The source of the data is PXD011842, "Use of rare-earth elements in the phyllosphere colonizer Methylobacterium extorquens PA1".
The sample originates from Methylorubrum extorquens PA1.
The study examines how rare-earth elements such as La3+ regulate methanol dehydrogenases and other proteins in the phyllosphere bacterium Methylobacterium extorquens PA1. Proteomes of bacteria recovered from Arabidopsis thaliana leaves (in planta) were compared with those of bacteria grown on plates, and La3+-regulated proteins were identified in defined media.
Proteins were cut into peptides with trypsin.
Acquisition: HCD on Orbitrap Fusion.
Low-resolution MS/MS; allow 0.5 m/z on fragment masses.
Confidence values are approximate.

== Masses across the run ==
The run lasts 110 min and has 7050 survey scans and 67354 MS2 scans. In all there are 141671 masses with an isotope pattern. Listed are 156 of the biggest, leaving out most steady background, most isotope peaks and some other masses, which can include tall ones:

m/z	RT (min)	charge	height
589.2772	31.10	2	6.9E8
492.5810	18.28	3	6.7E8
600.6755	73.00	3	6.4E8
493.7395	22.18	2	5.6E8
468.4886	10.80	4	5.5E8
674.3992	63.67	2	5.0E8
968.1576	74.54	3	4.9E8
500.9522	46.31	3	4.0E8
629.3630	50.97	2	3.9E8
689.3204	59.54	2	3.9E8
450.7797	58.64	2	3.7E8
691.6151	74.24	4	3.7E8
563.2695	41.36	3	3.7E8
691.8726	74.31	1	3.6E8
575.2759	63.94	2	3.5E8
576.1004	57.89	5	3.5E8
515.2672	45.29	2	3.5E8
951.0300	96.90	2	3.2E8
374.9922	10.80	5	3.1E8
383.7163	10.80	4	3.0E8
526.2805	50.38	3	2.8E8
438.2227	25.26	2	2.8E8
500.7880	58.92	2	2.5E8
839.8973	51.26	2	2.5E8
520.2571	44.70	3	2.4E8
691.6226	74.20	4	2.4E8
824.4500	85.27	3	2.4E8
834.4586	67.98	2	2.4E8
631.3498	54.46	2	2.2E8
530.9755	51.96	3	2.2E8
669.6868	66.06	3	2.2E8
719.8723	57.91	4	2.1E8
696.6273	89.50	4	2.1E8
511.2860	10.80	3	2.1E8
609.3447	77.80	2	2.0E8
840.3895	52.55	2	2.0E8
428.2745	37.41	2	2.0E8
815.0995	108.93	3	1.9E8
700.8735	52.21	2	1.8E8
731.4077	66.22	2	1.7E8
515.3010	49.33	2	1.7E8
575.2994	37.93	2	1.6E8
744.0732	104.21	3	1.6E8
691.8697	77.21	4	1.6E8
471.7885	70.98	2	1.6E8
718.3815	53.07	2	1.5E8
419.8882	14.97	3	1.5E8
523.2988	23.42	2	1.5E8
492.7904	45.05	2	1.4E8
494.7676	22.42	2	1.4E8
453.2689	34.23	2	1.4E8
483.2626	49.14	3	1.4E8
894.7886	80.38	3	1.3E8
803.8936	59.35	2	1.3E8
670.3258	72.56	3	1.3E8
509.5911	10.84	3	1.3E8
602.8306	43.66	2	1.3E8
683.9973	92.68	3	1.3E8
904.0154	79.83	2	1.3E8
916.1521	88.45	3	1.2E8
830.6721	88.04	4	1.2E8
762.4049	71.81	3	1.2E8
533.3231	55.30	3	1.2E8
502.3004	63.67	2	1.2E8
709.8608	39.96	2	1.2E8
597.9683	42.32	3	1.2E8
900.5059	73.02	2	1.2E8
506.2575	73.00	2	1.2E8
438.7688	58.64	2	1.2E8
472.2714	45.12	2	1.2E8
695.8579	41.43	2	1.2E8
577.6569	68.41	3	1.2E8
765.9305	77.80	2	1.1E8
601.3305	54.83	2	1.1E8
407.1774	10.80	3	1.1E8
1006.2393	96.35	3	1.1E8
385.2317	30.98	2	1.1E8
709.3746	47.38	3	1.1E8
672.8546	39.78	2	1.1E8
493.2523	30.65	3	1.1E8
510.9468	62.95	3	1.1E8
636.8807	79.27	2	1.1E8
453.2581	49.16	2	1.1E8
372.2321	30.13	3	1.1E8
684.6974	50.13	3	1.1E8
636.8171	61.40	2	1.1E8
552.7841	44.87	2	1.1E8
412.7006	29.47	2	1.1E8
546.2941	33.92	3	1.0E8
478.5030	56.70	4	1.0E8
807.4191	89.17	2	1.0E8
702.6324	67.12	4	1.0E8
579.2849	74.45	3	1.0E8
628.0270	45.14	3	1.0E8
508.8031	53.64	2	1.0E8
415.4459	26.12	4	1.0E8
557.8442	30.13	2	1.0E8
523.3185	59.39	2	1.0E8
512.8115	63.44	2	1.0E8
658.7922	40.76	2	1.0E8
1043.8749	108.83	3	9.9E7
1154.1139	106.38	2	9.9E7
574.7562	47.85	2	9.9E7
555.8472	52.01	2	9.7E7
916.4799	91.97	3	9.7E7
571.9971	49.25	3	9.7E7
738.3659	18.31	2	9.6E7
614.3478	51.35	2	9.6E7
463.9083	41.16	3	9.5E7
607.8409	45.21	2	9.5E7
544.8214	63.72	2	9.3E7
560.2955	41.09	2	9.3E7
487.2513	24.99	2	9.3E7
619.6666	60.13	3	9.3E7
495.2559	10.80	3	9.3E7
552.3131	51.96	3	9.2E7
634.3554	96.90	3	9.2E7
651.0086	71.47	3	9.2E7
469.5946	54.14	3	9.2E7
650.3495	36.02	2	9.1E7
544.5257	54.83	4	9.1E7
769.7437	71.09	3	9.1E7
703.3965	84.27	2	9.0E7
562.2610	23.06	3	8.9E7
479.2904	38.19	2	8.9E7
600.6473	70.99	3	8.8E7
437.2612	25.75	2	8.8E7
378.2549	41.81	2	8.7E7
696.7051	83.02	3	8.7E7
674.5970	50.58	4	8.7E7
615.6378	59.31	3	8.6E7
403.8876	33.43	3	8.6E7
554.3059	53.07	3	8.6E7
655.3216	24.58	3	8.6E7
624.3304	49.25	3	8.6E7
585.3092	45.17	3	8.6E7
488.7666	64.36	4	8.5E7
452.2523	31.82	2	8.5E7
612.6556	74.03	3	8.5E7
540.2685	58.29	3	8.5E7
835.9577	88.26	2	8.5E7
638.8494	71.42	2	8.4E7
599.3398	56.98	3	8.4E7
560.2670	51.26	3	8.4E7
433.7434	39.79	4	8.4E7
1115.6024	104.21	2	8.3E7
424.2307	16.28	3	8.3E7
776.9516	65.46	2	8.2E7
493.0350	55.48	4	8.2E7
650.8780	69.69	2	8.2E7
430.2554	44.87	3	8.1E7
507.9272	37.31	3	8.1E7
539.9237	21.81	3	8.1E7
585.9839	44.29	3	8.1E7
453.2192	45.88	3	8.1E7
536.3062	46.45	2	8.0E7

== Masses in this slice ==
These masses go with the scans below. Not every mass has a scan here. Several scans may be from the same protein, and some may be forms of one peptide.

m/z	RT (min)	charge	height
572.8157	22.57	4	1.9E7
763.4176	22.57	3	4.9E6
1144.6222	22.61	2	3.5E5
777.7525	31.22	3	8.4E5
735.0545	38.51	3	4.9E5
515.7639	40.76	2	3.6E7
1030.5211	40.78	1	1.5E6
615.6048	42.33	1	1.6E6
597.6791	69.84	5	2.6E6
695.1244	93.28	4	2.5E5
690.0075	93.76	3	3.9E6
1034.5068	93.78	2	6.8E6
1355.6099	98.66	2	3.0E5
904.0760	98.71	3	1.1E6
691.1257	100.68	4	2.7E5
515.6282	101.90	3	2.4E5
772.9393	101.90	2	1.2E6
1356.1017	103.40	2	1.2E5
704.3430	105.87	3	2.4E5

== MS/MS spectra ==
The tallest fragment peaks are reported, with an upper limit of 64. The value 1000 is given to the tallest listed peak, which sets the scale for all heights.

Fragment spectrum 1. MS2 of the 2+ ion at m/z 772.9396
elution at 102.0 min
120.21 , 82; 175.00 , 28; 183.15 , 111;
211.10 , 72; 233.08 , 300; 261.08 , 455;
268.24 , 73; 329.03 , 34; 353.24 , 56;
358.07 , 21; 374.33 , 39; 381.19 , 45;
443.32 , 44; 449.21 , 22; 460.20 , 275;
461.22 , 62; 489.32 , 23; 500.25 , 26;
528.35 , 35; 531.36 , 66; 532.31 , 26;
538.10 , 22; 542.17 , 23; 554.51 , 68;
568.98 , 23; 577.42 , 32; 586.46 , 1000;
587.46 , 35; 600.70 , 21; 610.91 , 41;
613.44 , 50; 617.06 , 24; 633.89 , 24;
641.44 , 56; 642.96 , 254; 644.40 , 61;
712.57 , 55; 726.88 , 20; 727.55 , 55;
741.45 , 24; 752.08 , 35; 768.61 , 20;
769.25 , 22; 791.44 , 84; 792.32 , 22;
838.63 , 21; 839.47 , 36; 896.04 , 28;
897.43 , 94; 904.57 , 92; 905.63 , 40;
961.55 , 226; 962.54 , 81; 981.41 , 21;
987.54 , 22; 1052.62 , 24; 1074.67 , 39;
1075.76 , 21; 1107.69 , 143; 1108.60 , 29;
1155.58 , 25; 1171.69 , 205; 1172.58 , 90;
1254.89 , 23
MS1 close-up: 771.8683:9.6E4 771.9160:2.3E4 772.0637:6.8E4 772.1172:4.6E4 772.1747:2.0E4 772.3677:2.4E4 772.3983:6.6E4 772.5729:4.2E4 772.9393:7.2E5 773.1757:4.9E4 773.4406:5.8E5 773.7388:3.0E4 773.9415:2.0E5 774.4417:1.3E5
Candidates, best first: {"FLLPLGLM[+15.9949]LAPGMR": 0.99}
From: Invasion-associated locus B family protein (BK022_24090, A0A1S1P127, Methylorubrum extorquens)
Explained peaks: a2 (233.08); b2 (261.08); b3 (374.33); y4 (460.20); y4 M+1 (461.22); y5 (531.36); y5 M+1 (532.31); y11^2 (586.46); a6 (613.44); b6 (641.44); y12^2 (642.96); y6 (644.40); y7 (791.44); y7 M+1 (792.32); y8 (904.57); y8 M+1 (905.63); y9 (961.55); y9 M+1 (962.54); y10 (1074.67); y10 M+1 (1075.76); y11 (1171.69); y11 M+1 (1172.58)

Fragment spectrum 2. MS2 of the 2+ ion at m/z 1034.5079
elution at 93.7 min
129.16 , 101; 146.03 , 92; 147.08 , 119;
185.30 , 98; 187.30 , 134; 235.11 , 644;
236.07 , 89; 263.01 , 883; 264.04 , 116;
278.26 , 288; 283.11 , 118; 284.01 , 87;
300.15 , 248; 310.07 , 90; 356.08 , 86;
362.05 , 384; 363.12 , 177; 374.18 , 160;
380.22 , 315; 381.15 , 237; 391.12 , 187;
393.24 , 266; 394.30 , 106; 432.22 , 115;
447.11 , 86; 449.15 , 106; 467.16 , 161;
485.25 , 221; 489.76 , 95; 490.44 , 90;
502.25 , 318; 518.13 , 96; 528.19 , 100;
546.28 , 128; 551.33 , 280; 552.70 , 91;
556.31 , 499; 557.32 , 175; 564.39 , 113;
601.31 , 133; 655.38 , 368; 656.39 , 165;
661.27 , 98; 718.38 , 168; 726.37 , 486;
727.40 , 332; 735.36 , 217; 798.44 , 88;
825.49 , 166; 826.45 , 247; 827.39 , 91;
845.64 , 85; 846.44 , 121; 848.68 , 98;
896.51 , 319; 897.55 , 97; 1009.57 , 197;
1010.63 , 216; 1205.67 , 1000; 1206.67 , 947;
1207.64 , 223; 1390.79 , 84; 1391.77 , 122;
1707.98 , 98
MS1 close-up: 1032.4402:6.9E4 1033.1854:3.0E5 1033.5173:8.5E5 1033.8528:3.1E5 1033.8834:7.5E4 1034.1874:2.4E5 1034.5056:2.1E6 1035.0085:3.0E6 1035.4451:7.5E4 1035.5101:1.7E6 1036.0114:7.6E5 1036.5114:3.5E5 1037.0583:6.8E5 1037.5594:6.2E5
Candidates, best first: {"DFVSDNGQPVLAVAVYDMK": 0.99}
From: Invasion-associated locus B family protein (BK022_24090, A0A1S1P127, Methylorubrum extorquens)
Explained peaks: y1-H2O (129.16); y1 (147.08); a2 (235.11); b2 (263.01); y2 (278.26); b3 (362.05); y3 (393.24); b4 (449.15); b5-H2O (546.28); y4 (556.31); y4 M+1 (557.32); b5 (564.39); y5 (655.38); y5 M+1 (656.39); b6-NH3 (661.27); b7-NH3 (718.38); y6 (726.37); b7 (735.36); y7 (825.49); b8-NH3 (846.44); y8 (896.51); y8 M+1 (897.55); y9 (1009.57); y11 (1205.67); y11 M+1 (1206.67); y13 (1390.79)

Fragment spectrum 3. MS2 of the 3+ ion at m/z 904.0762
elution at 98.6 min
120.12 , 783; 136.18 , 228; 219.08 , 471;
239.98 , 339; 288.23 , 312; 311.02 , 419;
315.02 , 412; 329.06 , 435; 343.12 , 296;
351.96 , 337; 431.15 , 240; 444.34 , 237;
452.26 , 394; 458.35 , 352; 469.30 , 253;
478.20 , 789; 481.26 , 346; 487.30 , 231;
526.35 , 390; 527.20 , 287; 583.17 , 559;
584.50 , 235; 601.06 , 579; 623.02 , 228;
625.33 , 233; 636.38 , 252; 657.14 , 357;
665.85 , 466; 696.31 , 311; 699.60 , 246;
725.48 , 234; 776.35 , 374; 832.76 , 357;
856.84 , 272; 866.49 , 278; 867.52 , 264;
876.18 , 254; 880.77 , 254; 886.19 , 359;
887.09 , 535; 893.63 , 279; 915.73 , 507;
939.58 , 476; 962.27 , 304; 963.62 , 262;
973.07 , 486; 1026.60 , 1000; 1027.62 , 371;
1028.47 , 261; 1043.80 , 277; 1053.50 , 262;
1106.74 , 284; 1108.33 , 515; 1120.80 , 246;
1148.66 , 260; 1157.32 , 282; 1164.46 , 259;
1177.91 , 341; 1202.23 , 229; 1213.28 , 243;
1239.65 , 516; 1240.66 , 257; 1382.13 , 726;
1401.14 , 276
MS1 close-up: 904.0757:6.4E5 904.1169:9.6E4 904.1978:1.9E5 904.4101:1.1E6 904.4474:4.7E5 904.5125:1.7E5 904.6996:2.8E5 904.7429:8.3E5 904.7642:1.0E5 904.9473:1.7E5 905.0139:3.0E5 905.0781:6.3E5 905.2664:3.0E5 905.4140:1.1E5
Candidates, best first: {"FAVC[+57.0215]FPNGC[+57.0215]FAEAGGVSNELMTGFK": 0.90}
From: Invasion-associated locus B family protein (BK022_24090, A0A1S1P127, Methylorubrum extorquens)
Explained peaks: imm. F (120.12); b2 (219.08); y4 (452.26); b4 (478.20); y5 (583.17); b5 (625.33); b11^2 (636.38); y6 (696.31); b17^2 (886.19); y8 (939.58); y9 (1026.60); y9 M+1 (1027.62); y20^2 (1043.80); b9 (1053.50); y12 (1239.65); y12 M+1 (1240.66)

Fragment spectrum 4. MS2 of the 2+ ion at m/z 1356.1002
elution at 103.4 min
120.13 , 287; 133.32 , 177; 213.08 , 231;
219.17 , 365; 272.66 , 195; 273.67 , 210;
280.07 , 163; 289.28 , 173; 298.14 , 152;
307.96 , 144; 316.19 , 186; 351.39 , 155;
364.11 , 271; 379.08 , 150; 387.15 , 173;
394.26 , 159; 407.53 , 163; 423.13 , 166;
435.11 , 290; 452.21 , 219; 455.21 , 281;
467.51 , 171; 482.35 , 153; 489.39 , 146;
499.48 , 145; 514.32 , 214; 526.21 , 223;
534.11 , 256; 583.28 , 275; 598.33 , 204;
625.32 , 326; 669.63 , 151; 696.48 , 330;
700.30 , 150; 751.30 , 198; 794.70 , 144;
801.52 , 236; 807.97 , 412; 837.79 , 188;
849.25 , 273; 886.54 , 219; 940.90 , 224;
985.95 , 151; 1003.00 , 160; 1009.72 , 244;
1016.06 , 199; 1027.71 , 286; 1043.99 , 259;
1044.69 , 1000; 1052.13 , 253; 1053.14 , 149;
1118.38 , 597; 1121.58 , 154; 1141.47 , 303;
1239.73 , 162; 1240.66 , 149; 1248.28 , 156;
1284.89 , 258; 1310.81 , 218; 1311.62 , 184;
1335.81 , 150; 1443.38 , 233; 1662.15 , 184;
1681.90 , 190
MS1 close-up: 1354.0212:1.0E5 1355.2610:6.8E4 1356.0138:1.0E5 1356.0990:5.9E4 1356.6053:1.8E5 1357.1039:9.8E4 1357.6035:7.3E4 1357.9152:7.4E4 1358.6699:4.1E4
Against scan 3, the neutral mass is about 0.98 Da heavier. Shared peaks include scan 3's b2, b5, y4, y5, y6 and y20^2.
Candidates, best first: {"FAVC[+57.0215]FPNGC[+57.0215]FAEAGGVSN[+0.9840]ELMTGFK": 0.75, "FAVC[+57.0215]FPN[+0.9840]GC[+57.0215]FAEAGGVSNELMTGFK": 0.10, "none of these": 0.15}
Localization is not certain.
From: Invasion-associated locus B family protein (BK022_24090, A0A1S1P127, Methylorubrum extorquens)
Explained peaks (first sequence): b2 (219.17); y3 (351.39); y4 (452.21); y5 (583.28); b5 (625.32); y6 (696.48); y9 (1027.71); y20^2 (1043.99)

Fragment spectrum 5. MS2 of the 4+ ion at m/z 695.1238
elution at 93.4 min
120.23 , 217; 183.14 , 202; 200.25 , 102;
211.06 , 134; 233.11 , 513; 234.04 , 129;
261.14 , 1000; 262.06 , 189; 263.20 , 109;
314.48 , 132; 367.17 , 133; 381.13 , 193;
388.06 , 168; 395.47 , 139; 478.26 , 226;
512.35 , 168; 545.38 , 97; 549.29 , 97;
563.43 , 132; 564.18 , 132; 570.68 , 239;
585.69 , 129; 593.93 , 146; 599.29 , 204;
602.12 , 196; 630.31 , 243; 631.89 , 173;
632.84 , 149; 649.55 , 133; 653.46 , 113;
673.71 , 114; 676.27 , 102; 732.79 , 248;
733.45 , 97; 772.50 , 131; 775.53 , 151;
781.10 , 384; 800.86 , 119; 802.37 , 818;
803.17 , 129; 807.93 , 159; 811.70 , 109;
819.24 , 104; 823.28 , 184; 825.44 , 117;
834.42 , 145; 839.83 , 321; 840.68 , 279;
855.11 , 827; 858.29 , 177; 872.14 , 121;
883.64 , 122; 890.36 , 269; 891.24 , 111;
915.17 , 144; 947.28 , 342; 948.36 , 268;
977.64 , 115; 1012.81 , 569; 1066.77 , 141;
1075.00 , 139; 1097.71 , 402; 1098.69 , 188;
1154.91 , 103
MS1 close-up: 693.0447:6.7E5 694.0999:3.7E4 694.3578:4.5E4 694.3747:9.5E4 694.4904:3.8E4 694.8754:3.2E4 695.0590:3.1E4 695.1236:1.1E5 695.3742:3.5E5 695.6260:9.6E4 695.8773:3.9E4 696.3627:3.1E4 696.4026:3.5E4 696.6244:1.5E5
Candidates, best first: {"FLLPLGLMLAPGM[+15.9949]RFDVDGKEVTGGK": 0.85, "none of these": 0.15}
From: Invasion-associated locus B family protein (BK022_24090, A0A1S1P127, Methylorubrum extorquens)
Explained peaks: a2 (233.11); y3 or b2 (261.14); y18^3 (631.89); y8 (775.53); y23^3 (802.37); y24^3 or b23^3 (839.83); y16^2 (855.11); y9 (890.36); y9 M+1 (891.24); y18^2 (947.28); y19^2 (1012.81); y21^2 (1097.71)

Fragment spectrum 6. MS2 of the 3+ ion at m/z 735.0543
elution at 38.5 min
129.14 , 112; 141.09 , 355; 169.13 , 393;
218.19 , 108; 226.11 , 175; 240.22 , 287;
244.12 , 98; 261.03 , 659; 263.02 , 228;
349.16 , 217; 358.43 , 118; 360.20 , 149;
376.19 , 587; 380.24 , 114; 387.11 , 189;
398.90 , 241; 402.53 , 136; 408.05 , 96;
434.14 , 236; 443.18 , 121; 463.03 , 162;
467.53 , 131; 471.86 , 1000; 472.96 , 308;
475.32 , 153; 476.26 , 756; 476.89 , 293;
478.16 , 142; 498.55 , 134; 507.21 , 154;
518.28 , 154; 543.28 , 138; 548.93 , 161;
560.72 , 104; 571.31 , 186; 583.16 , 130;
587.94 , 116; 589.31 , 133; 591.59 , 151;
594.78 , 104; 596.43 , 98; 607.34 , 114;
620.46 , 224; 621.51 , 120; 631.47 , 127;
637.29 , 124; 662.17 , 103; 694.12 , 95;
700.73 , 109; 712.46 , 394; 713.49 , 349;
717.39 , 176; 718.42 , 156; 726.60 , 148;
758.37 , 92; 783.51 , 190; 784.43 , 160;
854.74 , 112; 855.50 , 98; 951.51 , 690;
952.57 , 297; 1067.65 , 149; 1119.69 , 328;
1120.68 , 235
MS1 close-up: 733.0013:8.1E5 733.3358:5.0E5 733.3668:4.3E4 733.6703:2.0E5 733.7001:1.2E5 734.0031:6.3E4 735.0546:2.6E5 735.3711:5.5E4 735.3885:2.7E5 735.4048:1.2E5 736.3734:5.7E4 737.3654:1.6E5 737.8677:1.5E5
Candidates, best first: {"K[+43.0058]LEQQGSAGAAPAPAAPAASAAPK": 0.30, "[+43.0058]-KLEQQGSAGAAPAPAAPAASAAPK": 0.25, "none of these": 0.45}
Localization is not certain.
From: Invasion-associated locus B family protein (BK022_24090, A0A1S1P127, Methylorubrum extorquens), if the peptide is right
Explained peaks (first sequence): y1-H2O (129.14); y2 (244.12); b7^2 (408.05); b8^2 (443.18); b9^2 (471.86); y11^2 (476.26); y13^2 (560.72); b12^2 (591.59); y15^2 (631.47); y8 (712.46); y9 (783.51); y11 (951.51); y11 M+1 (952.57); y13 (1119.69); y13 M+1 (1120.68)

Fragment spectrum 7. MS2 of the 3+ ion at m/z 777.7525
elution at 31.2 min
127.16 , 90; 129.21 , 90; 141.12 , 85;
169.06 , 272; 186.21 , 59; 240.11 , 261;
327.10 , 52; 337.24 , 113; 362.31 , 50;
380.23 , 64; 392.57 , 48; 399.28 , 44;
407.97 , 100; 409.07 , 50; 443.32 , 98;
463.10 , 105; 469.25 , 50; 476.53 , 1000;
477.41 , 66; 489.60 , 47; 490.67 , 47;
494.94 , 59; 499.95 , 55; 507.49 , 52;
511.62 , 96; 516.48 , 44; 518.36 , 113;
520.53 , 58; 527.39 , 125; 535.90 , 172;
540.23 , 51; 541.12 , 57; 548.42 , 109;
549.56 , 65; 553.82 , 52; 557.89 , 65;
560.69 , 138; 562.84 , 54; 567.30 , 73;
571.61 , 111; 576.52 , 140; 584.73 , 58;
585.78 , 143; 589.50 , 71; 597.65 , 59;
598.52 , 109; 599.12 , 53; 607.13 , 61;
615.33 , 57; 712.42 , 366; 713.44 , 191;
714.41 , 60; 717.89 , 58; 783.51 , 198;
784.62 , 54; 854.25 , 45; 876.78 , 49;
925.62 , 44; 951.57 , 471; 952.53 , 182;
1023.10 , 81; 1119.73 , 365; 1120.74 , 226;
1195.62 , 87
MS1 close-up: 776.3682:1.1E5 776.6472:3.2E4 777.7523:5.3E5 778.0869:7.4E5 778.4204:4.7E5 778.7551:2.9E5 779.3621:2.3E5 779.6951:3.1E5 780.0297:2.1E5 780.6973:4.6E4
Candidates, best first: {"K[+43.0058]KLEQQGSAGAAPAPAAPAASAAPK": 0.10, "[+43.0058]-KKLEQQGSAGAAPAPAAPAASAAPK": 0.05, "KK[+43.0058]LEQQGSAGAAPAPAAPAASAAPK": 0.05, "none of these": 0.80}
Localization is not certain.
From: Invasion-associated locus B family protein (BK022_24090, A0A1S1P127, Methylorubrum extorquens), if the peptide is right
Explained peaks (first sequence): y1-H2O (129.21); y11^2 (476.53); b9^2 (507.49); y6-NH3 (527.39); b10^2 (535.90); y13^2 (560.69); b11^2 (571.61); b12^2 (607.13); y7 (615.33); y8 (712.42); y8 M+1 (713.44); y9 (783.51); y9 M+1 (784.62); b8-NH3 (925.62); y11 (951.57); y11 M+1 (952.53); y13 (1119.73); y13 M+1 (1120.74); b12-NH3 (1195.62)

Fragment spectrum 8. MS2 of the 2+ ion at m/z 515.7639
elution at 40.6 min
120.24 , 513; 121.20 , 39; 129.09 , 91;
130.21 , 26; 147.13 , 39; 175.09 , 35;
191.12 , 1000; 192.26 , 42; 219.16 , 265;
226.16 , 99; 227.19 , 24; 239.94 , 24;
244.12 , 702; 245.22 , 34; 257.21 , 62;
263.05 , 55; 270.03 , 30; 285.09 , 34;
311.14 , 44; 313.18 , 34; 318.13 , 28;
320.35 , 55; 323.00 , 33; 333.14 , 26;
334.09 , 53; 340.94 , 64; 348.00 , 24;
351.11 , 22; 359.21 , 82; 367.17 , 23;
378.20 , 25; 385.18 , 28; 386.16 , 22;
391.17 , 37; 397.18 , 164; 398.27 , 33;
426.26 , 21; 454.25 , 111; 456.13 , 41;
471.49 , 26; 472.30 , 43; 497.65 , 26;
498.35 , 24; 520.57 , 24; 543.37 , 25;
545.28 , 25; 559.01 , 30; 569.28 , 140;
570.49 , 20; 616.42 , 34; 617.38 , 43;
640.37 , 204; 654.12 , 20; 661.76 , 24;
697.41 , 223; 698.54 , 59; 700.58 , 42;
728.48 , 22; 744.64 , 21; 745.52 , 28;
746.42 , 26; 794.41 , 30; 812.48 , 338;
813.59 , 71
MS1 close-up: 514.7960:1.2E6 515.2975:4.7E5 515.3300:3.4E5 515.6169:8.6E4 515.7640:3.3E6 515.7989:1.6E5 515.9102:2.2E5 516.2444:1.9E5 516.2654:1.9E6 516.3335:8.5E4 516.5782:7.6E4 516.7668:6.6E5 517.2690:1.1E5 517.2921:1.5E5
Candidates, best first: {"AFDGPAIDPK": 0.99}
From: Invasion-associated locus B family protein (BK022_24090, A0A1S1P127, Methylorubrum extorquens)
Explained peaks: imm. F (120.24); y1-H2O (129.09); y1 (147.13); a2 (191.12); b2 (219.16); y2-H2O (226.16); y2 (244.12); b3 (334.09); y3 (359.21); b4 (391.17); y4-H2O (454.25); y4 (472.30); y5 (543.37); y6 (640.37); y7 (697.41); y7 M+1 (698.54); y8-H2O (794.41); y8 (812.48); y8 M+1 (813.59)

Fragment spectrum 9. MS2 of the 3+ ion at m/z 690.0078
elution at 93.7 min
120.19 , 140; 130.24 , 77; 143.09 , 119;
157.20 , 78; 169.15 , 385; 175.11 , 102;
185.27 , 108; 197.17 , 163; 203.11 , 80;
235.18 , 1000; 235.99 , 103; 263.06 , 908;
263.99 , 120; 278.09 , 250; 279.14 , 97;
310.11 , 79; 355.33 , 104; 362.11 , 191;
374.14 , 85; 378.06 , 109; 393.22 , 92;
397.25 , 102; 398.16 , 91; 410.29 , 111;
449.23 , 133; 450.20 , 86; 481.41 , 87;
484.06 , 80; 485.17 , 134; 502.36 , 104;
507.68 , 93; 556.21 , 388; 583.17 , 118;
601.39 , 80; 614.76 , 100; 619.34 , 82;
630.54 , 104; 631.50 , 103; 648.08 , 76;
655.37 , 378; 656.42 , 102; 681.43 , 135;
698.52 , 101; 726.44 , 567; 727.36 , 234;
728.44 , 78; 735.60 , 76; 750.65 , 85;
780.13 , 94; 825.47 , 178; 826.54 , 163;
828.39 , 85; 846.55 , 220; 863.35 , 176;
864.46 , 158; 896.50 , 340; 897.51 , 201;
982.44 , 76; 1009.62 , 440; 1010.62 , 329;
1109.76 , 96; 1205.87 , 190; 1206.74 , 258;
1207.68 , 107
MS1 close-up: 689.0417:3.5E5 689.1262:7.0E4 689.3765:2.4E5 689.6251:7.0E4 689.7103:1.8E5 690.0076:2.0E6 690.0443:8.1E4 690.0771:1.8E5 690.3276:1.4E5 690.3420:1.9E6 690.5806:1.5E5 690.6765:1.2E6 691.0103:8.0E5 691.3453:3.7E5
The same neutral mass as scan 2, at another charge and at about the same time. The peaks in common include scan 2's y3, y4, y5, y6, y7, y8, y9 and y11.
Candidates, best first: {"DFVSDNGQPVLAVAVYDMK": 0.99}
From: Invasion-associated locus B family protein (BK022_24090, A0A1S1P127, Methylorubrum extorquens)
Explained peaks: imm. F (120.19); y1-NH3 (130.24); y3^2 (197.17); a2 (235.18); b2 (263.06); y2 (278.09); b3 (362.11); y3 (393.22); b4 (449.23); y4 (556.21); y5 (655.37); y5 M+1 (656.42); b14-H2O^2 (698.52); y6 (726.44); y6 M+1 (727.36); b7 (735.60); y7 (825.47); b8 (863.35); y8 (896.50); y8 M+1 (897.51); y9 (1009.62); y9 M+1 (1010.62); y11 (1205.87)

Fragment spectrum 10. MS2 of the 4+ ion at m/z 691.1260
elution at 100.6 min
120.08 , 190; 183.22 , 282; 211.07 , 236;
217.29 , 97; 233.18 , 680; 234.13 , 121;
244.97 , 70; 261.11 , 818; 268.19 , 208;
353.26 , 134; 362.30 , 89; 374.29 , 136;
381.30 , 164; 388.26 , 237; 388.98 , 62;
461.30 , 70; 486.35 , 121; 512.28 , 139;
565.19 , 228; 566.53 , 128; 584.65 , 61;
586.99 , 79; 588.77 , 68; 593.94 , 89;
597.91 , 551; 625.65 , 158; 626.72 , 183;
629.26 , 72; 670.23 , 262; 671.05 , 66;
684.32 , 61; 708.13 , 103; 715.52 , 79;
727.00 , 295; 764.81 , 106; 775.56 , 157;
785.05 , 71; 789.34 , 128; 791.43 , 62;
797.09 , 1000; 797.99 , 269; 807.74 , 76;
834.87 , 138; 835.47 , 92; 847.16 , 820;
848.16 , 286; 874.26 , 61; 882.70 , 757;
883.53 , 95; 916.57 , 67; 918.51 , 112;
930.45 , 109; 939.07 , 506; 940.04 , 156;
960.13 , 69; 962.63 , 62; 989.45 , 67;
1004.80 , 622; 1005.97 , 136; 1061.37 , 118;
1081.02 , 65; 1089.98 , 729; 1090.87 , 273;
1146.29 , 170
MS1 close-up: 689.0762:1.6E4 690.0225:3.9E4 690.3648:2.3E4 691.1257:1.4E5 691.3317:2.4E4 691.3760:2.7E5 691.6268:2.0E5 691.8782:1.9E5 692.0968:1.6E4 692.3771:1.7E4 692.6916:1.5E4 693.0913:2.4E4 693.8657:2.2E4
Relative to scan 5, this peptide measures about 15.99 Da lighter. The peaks in common include scan 5's y8. Moved by the same mass, divided by the ion's charge: that scan's y16^2 to 847.16, y18^2 to 939.07, y19^2 to 1004.80, y21^2 to 1089.98, y23^3 to 797.09.
Candidates, best first: {"FLLPLGLMLAPGMRFDVDGKEVTGGK": 0.99}
From: Invasion-associated locus B family protein (BK022_24090, A0A1S1P127, Methylorubrum extorquens)
Explained peaks: imm. F (120.08); a2 (233.18); y3 or b2 (261.11); y4 (362.30); b3 (374.29); y8^2 (388.26); y5 (461.30); y16^3 (565.19); y17^3 (588.77); y19^3 (670.23); y21^3 (727.00); y8 (775.56); y23^3 (797.09); y16^2 (847.16); y17^2 (882.70); y18^2 (939.07); y10 (989.45); y19^2 (1004.80); y20^2 (1061.37); y21^2 (1089.98); y22^2 (1146.29)

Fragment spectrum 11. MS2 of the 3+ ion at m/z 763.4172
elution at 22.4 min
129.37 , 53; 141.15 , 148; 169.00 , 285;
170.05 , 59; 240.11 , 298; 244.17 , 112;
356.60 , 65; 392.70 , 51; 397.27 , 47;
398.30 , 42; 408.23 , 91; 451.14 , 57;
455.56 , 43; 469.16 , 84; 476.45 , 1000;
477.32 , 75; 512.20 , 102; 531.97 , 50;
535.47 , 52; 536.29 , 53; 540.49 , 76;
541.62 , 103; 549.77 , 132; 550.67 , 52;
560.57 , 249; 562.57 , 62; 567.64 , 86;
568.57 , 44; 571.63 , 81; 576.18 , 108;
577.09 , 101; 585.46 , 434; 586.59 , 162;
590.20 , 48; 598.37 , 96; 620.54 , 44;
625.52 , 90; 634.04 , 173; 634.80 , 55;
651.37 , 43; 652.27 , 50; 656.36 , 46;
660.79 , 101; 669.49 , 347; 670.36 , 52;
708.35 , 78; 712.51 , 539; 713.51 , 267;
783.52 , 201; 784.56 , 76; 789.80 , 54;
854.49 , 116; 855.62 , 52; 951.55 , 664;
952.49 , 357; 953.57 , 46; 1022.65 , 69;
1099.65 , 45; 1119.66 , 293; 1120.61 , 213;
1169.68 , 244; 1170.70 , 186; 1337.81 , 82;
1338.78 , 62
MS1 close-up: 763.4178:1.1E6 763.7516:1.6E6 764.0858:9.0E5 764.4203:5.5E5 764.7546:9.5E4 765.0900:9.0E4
Candidates, best first: {"KKLEQQGSAGAAPAPAAPAASAAPK": 0.90}
From: Invasion-associated locus B family protein (BK022_24090, A0A1S1P127, Methylorubrum extorquens)
Explained peaks: b2^2 (129.37); y2 (244.17); y11^2 (476.45); y12^2 (512.20); b11^2 (549.77); y13^2 (560.57); b12^2 (585.46); y7-NH3 (598.37); b13^2 (634.04); b14^2 (669.49); y8 (712.51); y8 M+1 (713.51); y9 (783.52); y10 (854.49); y10 M+1 (855.62); y11 (951.55); y11 M+1 (952.49); y12 (1022.65); y13 (1119.66); y13 M+1 (1120.61); b12 (1169.68); b12 M+1 (1170.70); b14 (1337.81); b14 M+1 (1338.78)

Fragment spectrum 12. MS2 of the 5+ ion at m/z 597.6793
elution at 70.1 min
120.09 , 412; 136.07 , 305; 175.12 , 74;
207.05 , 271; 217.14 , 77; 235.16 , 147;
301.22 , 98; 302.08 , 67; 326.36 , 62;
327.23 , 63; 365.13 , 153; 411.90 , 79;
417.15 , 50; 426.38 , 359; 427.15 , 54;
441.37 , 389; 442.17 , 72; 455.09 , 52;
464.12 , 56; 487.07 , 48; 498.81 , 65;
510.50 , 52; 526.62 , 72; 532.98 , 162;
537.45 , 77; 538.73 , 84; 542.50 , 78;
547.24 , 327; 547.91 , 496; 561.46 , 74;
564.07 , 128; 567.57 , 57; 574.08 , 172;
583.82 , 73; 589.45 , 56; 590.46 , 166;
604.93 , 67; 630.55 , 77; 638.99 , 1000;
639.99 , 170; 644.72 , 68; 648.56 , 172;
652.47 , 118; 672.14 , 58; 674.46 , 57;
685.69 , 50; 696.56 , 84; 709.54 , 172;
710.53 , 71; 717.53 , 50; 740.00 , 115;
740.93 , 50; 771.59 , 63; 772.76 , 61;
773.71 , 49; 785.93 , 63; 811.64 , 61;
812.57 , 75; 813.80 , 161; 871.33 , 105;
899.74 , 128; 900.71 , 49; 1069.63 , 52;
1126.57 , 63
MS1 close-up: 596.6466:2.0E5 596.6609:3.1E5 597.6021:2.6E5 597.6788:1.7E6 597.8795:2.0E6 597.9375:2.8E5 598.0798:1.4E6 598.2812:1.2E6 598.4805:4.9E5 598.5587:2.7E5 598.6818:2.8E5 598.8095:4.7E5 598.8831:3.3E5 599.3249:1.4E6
Candidates, best first: unknown

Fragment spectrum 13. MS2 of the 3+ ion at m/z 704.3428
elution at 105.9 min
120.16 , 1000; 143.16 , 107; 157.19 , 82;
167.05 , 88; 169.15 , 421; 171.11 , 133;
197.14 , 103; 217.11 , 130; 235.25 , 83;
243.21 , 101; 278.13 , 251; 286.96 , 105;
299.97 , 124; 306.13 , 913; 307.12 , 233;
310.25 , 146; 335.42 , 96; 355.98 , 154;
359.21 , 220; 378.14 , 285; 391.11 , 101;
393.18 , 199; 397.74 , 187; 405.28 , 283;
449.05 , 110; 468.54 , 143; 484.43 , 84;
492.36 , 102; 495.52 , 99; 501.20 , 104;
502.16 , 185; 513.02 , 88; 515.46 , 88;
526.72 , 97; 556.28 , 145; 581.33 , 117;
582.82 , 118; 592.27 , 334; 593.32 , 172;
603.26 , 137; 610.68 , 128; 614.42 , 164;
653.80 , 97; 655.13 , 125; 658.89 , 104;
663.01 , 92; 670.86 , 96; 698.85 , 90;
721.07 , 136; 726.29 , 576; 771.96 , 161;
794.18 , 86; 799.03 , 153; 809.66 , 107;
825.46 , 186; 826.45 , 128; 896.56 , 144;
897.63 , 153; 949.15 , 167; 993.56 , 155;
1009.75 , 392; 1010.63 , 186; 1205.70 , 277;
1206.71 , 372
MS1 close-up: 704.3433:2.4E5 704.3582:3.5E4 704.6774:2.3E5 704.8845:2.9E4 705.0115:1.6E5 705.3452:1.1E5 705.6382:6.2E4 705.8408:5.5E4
Against scan 9, the neutral mass is about 43.01 Da heavier. Recurring here: scan 9's y3, y3^2, y4, y6, y7, y8, y9 and y11. Shifted by that mass: that scan's b2 to 306.13, b3 to 405.28, b4 to 492.36.
Candidates, best first: {"[+43.0058]-DFVSDNGQPVLAVAVYDMK": 0.85, "none of these": 0.15}
From: Invasion-associated locus B family protein (BK022_24090, A0A1S1P127, Methylorubrum extorquens)
Explained peaks: imm. F (120.16); y3^2 (197.14); y2 (278.13); b2 (306.13); y3 (393.18); b3 (405.28); b4 (492.36); b9^2 (502.16); y4 (556.28); y11^2 (603.26); y6 (726.29); y7 (825.46); y7 M+1 (826.45); y8 (896.56); y9 (1009.75); y9 M+1 (1010.63); y11 (1205.70)

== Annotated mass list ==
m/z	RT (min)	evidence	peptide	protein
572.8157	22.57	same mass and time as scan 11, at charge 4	KKLEQQGSAGAAPAPAAPAASAAPK	Invasion-associated locus B family protein (A0A1S1P127)
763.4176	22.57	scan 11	KKLEQQGSAGAAPAPAAPAASAAPK	Invasion-associated locus B family protein (A0A1S1P127)
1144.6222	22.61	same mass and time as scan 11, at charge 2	KKLEQQGSAGAAPAPAAPAASAAPK	Invasion-associated locus B family protein (A0A1S1P127)
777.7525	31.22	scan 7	K[+43.0058]KLEQQGSAGAAPAPAAPAASAAPK (only a guess)	Invasion-associated locus B family protein (A0A1S1P127), if the peptide is right
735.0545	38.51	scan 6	K[+43.0058]LEQQGSAGAAPAPAAPAASAAPK (only a guess)	Invasion-associated locus B family protein (A0A1S1P127), if the peptide is right
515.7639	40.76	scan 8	AFDGPAIDPK	Invasion-associated locus B family protein (A0A1S1P127)
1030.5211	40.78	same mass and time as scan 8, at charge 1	AFDGPAIDPK	Invasion-associated locus B family protein (A0A1S1P127)
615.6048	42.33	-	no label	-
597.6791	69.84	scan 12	no label	-
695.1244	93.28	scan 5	FLLPLGLMLAPGM[+15.9949]RFDVDGKEVTGGK	Invasion-associated locus B family protein (A0A1S1P127)
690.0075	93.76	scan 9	DFVSDNGQPVLAVAVYDMK	Invasion-associated locus B family protein (A0A1S1P127)
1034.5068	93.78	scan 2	DFVSDNGQPVLAVAVYDMK	Invasion-associated locus B family protein (A0A1S1P127)
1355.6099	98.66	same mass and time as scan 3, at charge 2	FAVC[+57.0215]FPNGC[+57.0215]FAEAGGVSNELMTGFK	Invasion-associated locus B family protein (A0A1S1P127)
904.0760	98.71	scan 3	FAVC[+57.0215]FPNGC[+57.0215]FAEAGGVSNELMTGFK	Invasion-associated locus B family protein (A0A1S1P127)
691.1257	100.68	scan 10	FLLPLGLMLAPGMRFDVDGKEVTGGK	Invasion-associated locus B family protein (A0A1S1P127)
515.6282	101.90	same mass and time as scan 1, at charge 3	FLLPLGLM[+15.9949]LAPGMR	Invasion-associated locus B family protein (A0A1S1P127)
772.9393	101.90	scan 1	FLLPLGLM[+15.9949]LAPGMR	Invasion-associated locus B family protein (A0A1S1P127)
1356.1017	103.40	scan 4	FAVC[+57.0215]FPNGC[+57.0215]FAEAGGVSN[+0.9840]ELMTGFK (site uncertain)	Invasion-associated locus B family protein (A0A1S1P127)
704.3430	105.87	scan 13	[+43.0058]-DFVSDNGQPVLAVAVYDMK	Invasion-associated locus B family protein (A0A1S1P127)

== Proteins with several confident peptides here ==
- Scans 1, 2, 3, 4, 5, 8, 9, 10, 11 and 13: 6 peptides of Invasion-associated locus B family protein (BK022_24090, A0A1S1P127, Methylorubrum extorquens). These scans cover residues 102-120, 133-183, 212-221 and 243-267 of its 267 residues. Scans 6 and 7 may belong here too.